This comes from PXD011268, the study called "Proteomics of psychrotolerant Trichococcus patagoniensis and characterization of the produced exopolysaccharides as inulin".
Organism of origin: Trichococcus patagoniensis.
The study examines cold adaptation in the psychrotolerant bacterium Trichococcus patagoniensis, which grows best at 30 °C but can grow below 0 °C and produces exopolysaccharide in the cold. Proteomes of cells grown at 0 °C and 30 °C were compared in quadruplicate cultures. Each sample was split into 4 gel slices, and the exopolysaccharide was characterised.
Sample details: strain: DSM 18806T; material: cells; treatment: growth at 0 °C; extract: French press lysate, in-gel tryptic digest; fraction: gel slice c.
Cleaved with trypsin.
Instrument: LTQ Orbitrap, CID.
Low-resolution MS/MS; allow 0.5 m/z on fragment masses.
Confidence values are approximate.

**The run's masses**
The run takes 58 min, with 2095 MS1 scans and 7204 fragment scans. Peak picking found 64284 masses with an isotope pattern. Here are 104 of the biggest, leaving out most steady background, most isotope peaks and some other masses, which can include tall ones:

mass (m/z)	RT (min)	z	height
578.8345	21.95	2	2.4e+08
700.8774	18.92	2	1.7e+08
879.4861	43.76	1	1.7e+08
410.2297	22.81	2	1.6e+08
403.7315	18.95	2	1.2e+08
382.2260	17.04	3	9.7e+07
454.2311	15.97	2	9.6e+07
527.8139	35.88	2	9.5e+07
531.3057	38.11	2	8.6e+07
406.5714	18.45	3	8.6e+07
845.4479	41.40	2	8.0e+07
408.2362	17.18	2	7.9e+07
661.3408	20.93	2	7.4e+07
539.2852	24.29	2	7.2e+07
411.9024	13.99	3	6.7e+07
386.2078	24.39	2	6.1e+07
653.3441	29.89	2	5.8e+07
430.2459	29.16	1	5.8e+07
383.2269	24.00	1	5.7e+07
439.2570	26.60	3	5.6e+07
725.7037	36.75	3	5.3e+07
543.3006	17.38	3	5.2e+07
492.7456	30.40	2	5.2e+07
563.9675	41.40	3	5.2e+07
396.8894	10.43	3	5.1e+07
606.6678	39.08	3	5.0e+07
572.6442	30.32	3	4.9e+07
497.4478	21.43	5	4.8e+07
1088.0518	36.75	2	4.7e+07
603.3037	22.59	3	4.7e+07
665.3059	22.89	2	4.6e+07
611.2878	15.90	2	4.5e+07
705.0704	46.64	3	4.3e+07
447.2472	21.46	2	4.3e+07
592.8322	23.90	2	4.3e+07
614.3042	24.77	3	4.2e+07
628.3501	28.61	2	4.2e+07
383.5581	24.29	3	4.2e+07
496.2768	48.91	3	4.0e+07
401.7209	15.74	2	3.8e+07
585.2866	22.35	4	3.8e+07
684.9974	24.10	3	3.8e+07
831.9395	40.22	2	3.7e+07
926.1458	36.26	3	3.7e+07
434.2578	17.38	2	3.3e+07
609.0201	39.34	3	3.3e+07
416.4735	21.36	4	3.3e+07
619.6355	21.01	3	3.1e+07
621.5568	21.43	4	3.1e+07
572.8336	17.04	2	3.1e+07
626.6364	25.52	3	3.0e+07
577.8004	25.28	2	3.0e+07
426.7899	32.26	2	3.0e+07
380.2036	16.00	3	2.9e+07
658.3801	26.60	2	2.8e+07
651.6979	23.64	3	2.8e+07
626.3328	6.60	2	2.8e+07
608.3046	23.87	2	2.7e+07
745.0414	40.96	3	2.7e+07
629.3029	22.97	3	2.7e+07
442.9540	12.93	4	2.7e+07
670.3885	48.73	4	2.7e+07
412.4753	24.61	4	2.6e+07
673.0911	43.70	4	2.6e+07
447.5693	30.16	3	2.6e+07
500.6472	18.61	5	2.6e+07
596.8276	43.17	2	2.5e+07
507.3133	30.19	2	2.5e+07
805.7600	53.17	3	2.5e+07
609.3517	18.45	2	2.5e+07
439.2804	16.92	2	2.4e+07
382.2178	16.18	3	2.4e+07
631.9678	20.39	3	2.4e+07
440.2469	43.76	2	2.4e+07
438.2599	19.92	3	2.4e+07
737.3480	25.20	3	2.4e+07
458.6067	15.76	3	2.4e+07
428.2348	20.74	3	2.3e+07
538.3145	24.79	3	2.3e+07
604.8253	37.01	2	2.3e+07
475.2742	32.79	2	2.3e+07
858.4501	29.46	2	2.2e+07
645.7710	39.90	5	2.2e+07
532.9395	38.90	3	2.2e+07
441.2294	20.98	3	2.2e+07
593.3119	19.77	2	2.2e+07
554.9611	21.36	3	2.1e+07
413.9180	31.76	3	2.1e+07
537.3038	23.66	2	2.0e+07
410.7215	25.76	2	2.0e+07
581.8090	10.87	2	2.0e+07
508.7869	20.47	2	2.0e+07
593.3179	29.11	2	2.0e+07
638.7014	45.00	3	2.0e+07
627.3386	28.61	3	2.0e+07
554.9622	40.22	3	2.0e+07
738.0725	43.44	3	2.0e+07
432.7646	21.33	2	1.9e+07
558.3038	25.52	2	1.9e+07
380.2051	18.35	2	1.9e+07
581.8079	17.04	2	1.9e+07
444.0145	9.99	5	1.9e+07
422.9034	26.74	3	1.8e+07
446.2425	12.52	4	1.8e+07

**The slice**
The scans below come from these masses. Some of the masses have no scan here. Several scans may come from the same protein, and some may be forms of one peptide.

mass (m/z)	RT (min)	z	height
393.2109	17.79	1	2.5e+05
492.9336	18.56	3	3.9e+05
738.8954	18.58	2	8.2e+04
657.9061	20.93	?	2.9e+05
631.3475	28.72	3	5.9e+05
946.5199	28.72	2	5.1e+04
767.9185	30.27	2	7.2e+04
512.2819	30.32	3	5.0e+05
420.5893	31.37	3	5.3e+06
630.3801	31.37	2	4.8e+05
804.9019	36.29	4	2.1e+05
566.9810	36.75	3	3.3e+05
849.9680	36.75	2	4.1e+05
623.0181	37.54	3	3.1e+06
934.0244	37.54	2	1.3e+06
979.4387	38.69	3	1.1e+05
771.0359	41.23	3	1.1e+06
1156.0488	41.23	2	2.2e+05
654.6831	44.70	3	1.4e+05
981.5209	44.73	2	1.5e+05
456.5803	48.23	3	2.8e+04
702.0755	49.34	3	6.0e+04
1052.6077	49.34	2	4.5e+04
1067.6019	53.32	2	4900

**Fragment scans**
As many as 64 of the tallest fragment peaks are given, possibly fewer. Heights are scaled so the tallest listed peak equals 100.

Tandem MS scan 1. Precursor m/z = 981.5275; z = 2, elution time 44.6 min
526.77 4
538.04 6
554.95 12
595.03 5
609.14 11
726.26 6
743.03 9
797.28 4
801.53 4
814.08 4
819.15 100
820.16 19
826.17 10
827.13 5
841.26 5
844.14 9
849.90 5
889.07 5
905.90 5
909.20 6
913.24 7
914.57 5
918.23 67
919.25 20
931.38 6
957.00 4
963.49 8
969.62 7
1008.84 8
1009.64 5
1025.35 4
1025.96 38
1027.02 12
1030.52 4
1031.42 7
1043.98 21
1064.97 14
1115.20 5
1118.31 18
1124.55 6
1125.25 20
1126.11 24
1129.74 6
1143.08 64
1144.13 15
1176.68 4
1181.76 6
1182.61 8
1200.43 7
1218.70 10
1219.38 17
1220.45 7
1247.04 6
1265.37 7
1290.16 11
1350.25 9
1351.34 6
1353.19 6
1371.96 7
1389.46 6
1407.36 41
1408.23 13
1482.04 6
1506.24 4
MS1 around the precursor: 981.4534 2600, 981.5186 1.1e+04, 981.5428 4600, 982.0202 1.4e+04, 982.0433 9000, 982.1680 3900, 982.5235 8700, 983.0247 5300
Shortlist:
1. VLENVGMTSIVPIEFEGK [90%]
Source protein: Carboxynorspermidine dehydrogenase (C8U37_12522, A0A2T5IAU4)
Peak identities: y7 (819.15); y8 (918.23); y13 (1407.36); b11-H2O (1125.25); y8 M+1 (919.25); y7 M+1 (820.16); y10 (1118.31); y11 (1219.38); y13 M+1 (1408.23); b5 (554.95); y5 (609.14); b8-H2O (826.17); b7 (743.03); y12 (1350.25); b8 (844.14); b9-H2O (913.24); y9 (1031.42); y11 M+1 (1220.45); y13-H2O (1389.46); b9 (931.38); b5-NH3 (538.04); y12 M+1 (1351.34); b7-NH3 (726.26); b6-NH3 (595.03)

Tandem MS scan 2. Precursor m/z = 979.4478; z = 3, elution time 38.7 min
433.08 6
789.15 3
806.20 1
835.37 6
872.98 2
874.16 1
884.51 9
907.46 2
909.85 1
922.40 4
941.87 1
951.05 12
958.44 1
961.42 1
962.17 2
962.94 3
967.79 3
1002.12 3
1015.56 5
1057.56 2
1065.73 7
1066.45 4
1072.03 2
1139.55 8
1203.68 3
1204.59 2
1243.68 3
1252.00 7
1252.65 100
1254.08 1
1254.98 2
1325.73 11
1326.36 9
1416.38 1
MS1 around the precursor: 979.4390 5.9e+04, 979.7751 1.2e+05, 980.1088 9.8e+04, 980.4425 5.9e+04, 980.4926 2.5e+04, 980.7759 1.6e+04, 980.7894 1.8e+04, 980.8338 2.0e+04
Shortlist:
1. NGNFPEFTEPDESYHGIVYTESFEK [90%]
Source protein: O-acetylhomoserine (Thiol)-lyase (C8U37_101176, A0A2T5IR78)
Peak identities: y21^2 (1252.65); y16^2 (951.05); y22^2 (1325.73); y22^3 (884.51); y19^2 (1139.55); y18^2 (1065.73); y21^3 (835.37); b4 (433.08); y17^2 (1015.56); y23^3 (922.40); b7-NH3 (789.15); y21-H2O^2 (1243.68); b17^2 (967.79)

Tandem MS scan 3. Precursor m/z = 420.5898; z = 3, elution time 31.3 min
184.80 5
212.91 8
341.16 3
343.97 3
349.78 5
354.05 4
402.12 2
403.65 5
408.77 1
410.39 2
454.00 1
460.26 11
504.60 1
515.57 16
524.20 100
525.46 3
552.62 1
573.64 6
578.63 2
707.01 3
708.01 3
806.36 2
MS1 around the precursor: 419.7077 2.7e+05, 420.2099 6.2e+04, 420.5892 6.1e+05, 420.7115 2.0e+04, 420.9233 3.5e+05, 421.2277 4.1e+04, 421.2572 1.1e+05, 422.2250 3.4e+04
Shortlist:
1. LVQIFENIKR [90%]
Source protein: Cell division protein FtsA (ftsA, A0A2T5IR26)
Peak identities: y8^2 (524.20); y8-H2O^2 or y8-NH3^2 (515.57); y7^2 (460.26); b2 (212.91); y9^2 (573.64); y8^3 (349.78); y6^2 (403.65); b3 (341.16); y6 (806.36)

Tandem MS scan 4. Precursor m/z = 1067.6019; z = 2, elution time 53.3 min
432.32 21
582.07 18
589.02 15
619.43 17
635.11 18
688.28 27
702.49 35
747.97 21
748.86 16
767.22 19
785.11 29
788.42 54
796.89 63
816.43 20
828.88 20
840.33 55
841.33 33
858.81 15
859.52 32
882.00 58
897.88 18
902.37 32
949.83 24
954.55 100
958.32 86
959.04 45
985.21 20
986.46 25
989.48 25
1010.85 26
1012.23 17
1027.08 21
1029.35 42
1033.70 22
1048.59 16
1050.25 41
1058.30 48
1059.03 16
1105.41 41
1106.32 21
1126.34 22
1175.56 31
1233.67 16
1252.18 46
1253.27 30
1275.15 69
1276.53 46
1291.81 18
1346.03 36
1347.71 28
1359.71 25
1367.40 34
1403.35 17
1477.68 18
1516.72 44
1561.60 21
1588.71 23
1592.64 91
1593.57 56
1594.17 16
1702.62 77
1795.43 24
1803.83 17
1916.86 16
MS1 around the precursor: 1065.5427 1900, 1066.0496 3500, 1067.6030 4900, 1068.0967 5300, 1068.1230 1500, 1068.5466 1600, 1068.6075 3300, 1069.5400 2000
Shortlist:
1. LIIDSPKDFFVAGLADTLAK [99%]
Source protein: Putative oxidoreductase (C8U37_105106, A0A2T5IN10)
Peak identities: y18^2 (954.55); y15 (1592.64); y10 (958.32); b16 (1702.62); y15^2 (796.89); y15 M+1 (1593.57); y16^2 (840.33); y8 (788.42); prec-H2O^2 (1058.30); b18^2 (959.04); b14 (1516.72); b9 (1029.35); y11 (1105.41); b13^2 (702.49); y13 (1367.40); y9 (859.52); b17^2 (902.37); y19^2 (1010.85); y11 M+1 (1106.32); y4 (432.32); b7 (767.22); y17^2 (897.88); y14-H2O (1477.68); b13 (1403.35); b9-NH3 (1012.23); b17 (1803.83); b18 (1916.86)

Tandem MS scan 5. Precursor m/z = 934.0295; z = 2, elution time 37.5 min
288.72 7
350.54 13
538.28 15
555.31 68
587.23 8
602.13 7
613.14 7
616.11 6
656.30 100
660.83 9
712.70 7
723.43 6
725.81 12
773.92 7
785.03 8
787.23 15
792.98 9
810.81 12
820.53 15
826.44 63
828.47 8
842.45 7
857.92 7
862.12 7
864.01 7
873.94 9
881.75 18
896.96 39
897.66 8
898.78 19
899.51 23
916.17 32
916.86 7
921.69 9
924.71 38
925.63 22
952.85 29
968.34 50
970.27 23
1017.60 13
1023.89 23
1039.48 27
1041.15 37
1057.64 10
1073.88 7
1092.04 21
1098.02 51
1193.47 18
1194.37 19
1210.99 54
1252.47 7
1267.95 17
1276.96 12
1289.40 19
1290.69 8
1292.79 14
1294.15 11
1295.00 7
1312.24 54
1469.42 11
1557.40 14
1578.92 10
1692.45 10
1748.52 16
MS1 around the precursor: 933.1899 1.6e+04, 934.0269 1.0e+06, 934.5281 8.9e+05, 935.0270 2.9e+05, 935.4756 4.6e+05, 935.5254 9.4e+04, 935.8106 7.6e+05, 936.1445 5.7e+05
Shortlist:
1. QLTDEQLAAAGITPGLIR [90%]
Source protein: O-acetylhomoserine (Thiol)-lyase (C8U37_101176, A0A2T5IR78)
Peak identities: y6 (656.30); y5 (555.31); y8 (826.44); b13 (1312.24); y10 (968.34); prec-H2O^2 (924.71); b10 (1041.15); y11 (1039.48); b9 (970.27); b8 (899.51); b12-NH3 (1194.37); b12-H2O (1193.47); y5-NH3 (538.28); y9 (897.66); b7 (828.47); b5 (587.23)

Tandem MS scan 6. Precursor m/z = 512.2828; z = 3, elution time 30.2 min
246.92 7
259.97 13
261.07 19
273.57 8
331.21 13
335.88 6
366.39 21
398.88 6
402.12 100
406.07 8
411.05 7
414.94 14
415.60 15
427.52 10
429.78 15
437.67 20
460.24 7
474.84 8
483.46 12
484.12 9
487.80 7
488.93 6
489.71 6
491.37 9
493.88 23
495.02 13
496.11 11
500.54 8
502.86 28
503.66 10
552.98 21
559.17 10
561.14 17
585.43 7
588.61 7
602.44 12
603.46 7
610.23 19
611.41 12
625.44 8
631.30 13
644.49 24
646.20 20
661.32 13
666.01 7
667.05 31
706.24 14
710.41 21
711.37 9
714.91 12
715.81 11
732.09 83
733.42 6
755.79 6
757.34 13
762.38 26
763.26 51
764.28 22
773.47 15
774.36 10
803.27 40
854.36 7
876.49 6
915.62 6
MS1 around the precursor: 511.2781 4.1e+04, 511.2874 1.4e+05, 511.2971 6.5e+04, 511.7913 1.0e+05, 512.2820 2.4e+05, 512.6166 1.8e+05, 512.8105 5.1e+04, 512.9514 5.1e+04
Shortlist:
1. VVHPLDAPFEVSPK [99%]
Source protein: D-aspartate ligase (C8U37_101106, A0A2T5IR18)
Peak identities: y7^2 (402.12); b7 (732.09); y7 (803.27); b12^2 (646.20); y8^2 (437.67); y6 (706.24); b6 (661.32); y3 or b6^2 (331.21); y5 (559.17); b5^2 (273.57); b8-H2O^2 (406.07); b3 (335.88)

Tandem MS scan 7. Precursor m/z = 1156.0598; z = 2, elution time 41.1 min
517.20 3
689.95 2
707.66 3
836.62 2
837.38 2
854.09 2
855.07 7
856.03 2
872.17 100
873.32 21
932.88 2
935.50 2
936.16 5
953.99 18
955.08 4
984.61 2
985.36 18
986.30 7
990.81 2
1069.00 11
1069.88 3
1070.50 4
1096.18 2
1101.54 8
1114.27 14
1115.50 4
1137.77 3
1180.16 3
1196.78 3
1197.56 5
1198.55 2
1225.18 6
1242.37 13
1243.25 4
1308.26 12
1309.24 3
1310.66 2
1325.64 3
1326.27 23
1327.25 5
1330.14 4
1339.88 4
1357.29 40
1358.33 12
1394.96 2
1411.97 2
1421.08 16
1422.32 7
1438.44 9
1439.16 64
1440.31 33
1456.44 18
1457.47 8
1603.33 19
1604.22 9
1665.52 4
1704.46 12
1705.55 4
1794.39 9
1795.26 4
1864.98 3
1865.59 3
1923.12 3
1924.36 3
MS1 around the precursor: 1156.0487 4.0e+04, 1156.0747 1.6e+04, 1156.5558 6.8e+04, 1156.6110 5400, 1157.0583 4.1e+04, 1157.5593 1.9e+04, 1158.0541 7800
Shortlist:
1. FGIEC[+57.0215]TFVDQELPEEEIQK [99%]
Source protein: O-acetylhomoserine (Thiol)-lyase (C8U37_101176, A0A2T5IR78)
Peak identities: y7 (872.17); b12 (1439.16); y11 (1357.29); b12 M+1 (1440.31); b11 (1326.27); y7 M+1 (873.32); y13 (1603.33); y8 (985.36); b8 (953.99); y12 (1456.44); y9 (1114.27); y10 (1242.37); y11 M+1 (1358.33); b11-H2O (1308.26); y14 (1704.46); b9 (1069.00); b15 (1794.39); y13 M+1 (1604.22); y12-H2O (1438.44); y12 M+1 (1457.47); y8 M+1 (986.30); y10-NH3 (1225.18); b11 M+1 (1327.25); b8-H2O (936.16); b14 (1665.52); y14 M+1 (1705.55); b8 M+1 (955.08); y10 M+1 (1243.25); b15 M+1 (1795.26); b9 M+1 (1069.88); b10-NH3 (1180.16); y4 (517.20); y7-H2O (854.09); b6-H2O (689.95); y9-H2O (1096.18)

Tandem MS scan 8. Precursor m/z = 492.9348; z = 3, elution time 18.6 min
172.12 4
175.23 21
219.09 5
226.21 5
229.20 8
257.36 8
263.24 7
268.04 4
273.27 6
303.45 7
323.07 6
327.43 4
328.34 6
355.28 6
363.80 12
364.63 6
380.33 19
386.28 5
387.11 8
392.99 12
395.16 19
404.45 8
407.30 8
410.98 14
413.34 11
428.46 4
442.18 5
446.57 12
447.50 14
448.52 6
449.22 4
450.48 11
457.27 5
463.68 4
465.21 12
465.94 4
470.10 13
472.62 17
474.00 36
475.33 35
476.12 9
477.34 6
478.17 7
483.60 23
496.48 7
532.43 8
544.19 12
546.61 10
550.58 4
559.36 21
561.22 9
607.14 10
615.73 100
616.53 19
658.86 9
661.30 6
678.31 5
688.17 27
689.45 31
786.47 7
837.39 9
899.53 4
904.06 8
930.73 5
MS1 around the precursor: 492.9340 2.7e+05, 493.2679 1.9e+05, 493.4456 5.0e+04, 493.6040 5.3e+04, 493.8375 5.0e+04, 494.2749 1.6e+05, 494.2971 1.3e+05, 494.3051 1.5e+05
Shortlist:
1. VFIGRDEKDLER [99%]
Source protein: D-aspartate ligase (C8U37_101106, A0A2T5IR18)
Peak identities: y10^2 (615.73); y11^2 (689.45); y1 (175.23); y9^2 (559.36); y6^2 (395.16); y10^3 (410.98); b2-H2O (229.20); y4 (532.43); a2 (219.09)

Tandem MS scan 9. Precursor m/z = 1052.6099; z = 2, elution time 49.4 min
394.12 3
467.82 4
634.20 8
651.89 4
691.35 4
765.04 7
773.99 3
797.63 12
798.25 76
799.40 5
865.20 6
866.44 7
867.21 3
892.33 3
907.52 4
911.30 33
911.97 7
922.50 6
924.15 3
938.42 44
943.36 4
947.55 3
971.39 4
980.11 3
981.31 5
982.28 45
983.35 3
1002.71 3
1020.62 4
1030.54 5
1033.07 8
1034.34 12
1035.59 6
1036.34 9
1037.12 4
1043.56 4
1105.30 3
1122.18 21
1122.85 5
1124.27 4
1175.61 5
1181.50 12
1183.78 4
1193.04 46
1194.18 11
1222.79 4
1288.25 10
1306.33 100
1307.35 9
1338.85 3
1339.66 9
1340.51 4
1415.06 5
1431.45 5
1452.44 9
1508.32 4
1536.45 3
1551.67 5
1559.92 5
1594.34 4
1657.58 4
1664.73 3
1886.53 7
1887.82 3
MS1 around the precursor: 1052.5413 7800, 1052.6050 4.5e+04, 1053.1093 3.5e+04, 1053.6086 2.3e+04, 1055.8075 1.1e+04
Shortlist:
1. DLPGGIVLTGGAAALPGVVDLAK [99%]
Source protein: Cell division protein FtsA (ftsA, A0A2T5IR26)
Peak identities: b15 (1306.33); y8 (798.25); y10 (982.28); y21^2 (938.42); y9 (911.30); b13 (1122.18); b12-NH3 (1034.34); y13 (1181.50); b15-H2O (1288.25); y11-NH3 (1036.34); y15 (1339.66); y16 (1452.44); b15 M+1 (1307.35); b7-H2O (634.20); b9 (866.44); b8 (765.04); y17 (1551.67); y8 M+1 (799.40); prec-H2O^2 (1043.56); y15 M+1 (1340.51); y18 (1664.73); y10 M+1 (983.35); b11 (980.11)

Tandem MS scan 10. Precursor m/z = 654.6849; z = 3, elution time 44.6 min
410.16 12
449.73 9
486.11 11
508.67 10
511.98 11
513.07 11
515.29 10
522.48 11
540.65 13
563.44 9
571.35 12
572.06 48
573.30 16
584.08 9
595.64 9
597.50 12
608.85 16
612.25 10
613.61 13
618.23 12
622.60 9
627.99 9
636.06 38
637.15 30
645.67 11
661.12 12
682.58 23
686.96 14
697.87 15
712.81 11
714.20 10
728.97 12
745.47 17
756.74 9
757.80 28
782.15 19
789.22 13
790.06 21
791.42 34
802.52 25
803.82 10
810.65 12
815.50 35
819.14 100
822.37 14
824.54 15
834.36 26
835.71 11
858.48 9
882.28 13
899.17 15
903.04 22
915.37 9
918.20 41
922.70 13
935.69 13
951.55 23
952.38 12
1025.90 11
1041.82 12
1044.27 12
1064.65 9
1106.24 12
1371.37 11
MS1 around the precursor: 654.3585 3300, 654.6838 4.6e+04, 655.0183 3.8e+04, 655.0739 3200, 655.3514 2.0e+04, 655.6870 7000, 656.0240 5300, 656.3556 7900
Shortlist:
1. VLENVGMTSIVPIEFEGK [90%]
Source protein: Carboxynorspermidine dehydrogenase (C8U37_12522, A0A2T5IAU4)
Peak identities: y7 (819.14); b11^2 (572.06); y8 (918.20); b15^2 (815.50); y15^2 (810.65); b10 (1044.27); y7^2 (410.16); b10^2 (522.48)

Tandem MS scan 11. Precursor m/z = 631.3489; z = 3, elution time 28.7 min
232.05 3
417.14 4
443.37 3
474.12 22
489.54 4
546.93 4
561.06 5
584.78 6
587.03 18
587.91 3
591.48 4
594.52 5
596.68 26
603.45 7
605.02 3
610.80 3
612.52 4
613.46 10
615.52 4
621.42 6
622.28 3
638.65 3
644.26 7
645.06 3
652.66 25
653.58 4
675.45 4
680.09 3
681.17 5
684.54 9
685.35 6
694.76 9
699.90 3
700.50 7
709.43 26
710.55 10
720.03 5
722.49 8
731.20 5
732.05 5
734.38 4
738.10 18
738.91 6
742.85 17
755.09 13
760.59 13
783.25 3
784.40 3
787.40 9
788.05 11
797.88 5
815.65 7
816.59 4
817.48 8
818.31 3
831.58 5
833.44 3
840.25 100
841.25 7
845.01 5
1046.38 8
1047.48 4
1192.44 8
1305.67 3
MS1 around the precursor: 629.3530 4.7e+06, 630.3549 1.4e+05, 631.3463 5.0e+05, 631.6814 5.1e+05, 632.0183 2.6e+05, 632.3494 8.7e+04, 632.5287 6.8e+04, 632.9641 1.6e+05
Shortlist:
1. IVGLAAQHESDAIIGVGGGK [99%]
Source protein: Putative oxidoreductase (C8U37_105106, A0A2T5IN10)
Peak identities: y18^2 (840.25); b12^2 (596.68); y6 (474.12); b15^2 (738.10); y7 (587.03); y16^2 (755.09); b16^2 (788.05); y14^2 (684.54); b12 (1192.44); y15^2 (720.03); b18^2 (845.01); y5 (417.14); b13 (1305.67); y7 M+1 (587.91)

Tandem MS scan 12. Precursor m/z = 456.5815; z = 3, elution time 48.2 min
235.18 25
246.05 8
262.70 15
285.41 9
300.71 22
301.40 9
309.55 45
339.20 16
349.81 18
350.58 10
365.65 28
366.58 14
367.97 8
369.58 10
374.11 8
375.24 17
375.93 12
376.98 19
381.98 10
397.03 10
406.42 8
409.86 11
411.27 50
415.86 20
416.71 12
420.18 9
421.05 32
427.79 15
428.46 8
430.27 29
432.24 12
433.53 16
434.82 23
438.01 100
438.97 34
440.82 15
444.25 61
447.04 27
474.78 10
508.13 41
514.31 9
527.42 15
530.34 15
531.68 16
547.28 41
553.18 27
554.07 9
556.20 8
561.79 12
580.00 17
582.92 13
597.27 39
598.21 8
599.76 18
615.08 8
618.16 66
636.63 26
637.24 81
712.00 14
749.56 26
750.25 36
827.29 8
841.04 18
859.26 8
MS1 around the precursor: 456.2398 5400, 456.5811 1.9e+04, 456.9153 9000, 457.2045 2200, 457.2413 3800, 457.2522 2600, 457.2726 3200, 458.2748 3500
Compared with scan 4, the neutral mass is about 766.47 Da lighter. The peaks in common include that scan's y4 and y9. Shifted by that mass: that scan's b13 to 637.24 (b6 here), b14 to 750.25 (b7 here).
Shortlist:
1. DFFVAGLADTLAK [99%]
Source protein: Putative oxidoreductase (C8U37_105106, A0A2T5IN10)
Peak identities: b6 (637.24); y6 (618.16); b8^2 (411.27); y6^2 (309.55); y5 (547.28); b7 (750.25); y9^2 (430.27); y11^2 (553.18); b7^2 (375.93); y4 (432.24); y9 (859.26)

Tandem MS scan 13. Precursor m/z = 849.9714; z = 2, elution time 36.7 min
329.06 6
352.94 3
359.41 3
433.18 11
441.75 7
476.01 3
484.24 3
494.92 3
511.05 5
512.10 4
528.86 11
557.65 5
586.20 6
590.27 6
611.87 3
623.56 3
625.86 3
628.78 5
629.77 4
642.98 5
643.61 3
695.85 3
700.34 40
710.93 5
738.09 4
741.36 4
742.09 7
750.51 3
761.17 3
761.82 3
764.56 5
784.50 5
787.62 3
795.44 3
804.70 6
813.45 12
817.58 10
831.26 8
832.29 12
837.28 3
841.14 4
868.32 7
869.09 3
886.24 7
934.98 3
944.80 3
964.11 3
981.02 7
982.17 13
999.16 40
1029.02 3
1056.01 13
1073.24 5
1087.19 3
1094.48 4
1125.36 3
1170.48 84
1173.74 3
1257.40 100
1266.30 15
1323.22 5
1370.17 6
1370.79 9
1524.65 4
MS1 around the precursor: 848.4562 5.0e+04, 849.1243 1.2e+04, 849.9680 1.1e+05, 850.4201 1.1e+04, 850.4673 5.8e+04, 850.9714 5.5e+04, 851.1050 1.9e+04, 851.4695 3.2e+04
Shortlist:
1. TNLISPM[+15.9949]IIGPIGNSR [99%]
Source protein: D-aspartate ligase (C8U37_101106, A0A2T5IR18)
Peak identities: y12 (1257.40); y11 (1170.48); y7 (700.34); b9 (999.16); b12 (1266.30); y8 (813.45); y4 (433.18); y13 (1370.79); b8-H2O (868.32); b8 (886.24); b3 (329.06); b5-H2O (511.05); b15 (1524.65); y8-H2O (795.44)

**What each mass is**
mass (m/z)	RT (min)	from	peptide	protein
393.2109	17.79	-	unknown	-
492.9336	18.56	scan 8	VFIGRDEKDLER	D-aspartate ligase (A0A2T5IR18)
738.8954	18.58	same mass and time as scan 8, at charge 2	VFIGRDEKDLER	D-aspartate ligase (A0A2T5IR18)
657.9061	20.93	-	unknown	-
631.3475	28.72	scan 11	IVGLAAQHESDAIIGVGGGK	Putative oxidoreductase (A0A2T5IN10)
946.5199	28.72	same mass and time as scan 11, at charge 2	IVGLAAQHESDAIIGVGGGK	Putative oxidoreductase (A0A2T5IN10)
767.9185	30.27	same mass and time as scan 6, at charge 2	VVHPLDAPFEVSPK	D-aspartate ligase (A0A2T5IR18)
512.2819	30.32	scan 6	VVHPLDAPFEVSPK	D-aspartate ligase (A0A2T5IR18)
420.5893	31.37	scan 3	LVQIFENIKR	ftsA
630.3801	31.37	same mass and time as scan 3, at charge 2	LVQIFENIKR	ftsA
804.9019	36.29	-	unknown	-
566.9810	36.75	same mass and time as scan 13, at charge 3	TNLISPM[+15.9949]IIGPIGNSR	D-aspartate ligase (A0A2T5IR18)
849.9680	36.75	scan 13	TNLISPM[+15.9949]IIGPIGNSR	D-aspartate ligase (A0A2T5IR18)
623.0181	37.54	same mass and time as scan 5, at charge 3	QLTDEQLAAAGITPGLIR	O-acetylhomoserine (Thiol)-lyase (A0A2T5IR78)
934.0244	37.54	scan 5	QLTDEQLAAAGITPGLIR	O-acetylhomoserine (Thiol)-lyase (A0A2T5IR78)
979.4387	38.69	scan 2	NGNFPEFTEPDESYHGIVYTESFEK	O-acetylhomoserine (Thiol)-lyase (A0A2T5IR78)
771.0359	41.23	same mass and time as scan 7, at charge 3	FGIEC[+57.0215]TFVDQELPEEEIQK	O-acetylhomoserine (Thiol)-lyase (A0A2T5IR78)
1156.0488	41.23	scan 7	FGIEC[+57.0215]TFVDQELPEEEIQK	O-acetylhomoserine (Thiol)-lyase (A0A2T5IR78)
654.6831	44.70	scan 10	VLENVGMTSIVPIEFEGK	Carboxynorspermidine dehydrogenase (A0A2T5IAU4)
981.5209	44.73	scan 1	VLENVGMTSIVPIEFEGK	Carboxynorspermidine dehydrogenase (A0A2T5IAU4)
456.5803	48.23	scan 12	DFFVAGLADTLAK	Putative oxidoreductase (A0A2T5IN10)
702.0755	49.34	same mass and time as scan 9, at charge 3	DLPGGIVLTGGAAALPGVVDLAK	ftsA
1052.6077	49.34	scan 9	DLPGGIVLTGGAAALPGVVDLAK	ftsA
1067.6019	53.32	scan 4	LIIDSPKDFFVAGLADTLAK	Putative oxidoreductase (A0A2T5IN10)

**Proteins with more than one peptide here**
- Scans 2, 5 and 7: 3 peptides of O-acetylhomoserine (Thiol)-lyase (C8U37_101176, A0A2T5IR78). These scans cover residues 120-138, 227-251 and 382-399 of its 430 residues.
- Scans 3 and 9: 2 peptides of Cell division protein FtsA (ftsA, A0A2T5IR26). These scans cover residues 314-323 and 332-354 of its 453 residues.
- Scans 4, 11 and 12: 3 peptides of Putative oxidoreductase (C8U37_105106, A0A2T5IN10). These scans cover residues 79-98 and 160-179 of its 370 residues.
- Scans 6, 8 and 13: 3 peptides of D-aspartate ligase (C8U37_101106, A0A2T5IR18). These scans cover residues 36-51, 177-188 and 369-382 of its 405 residues.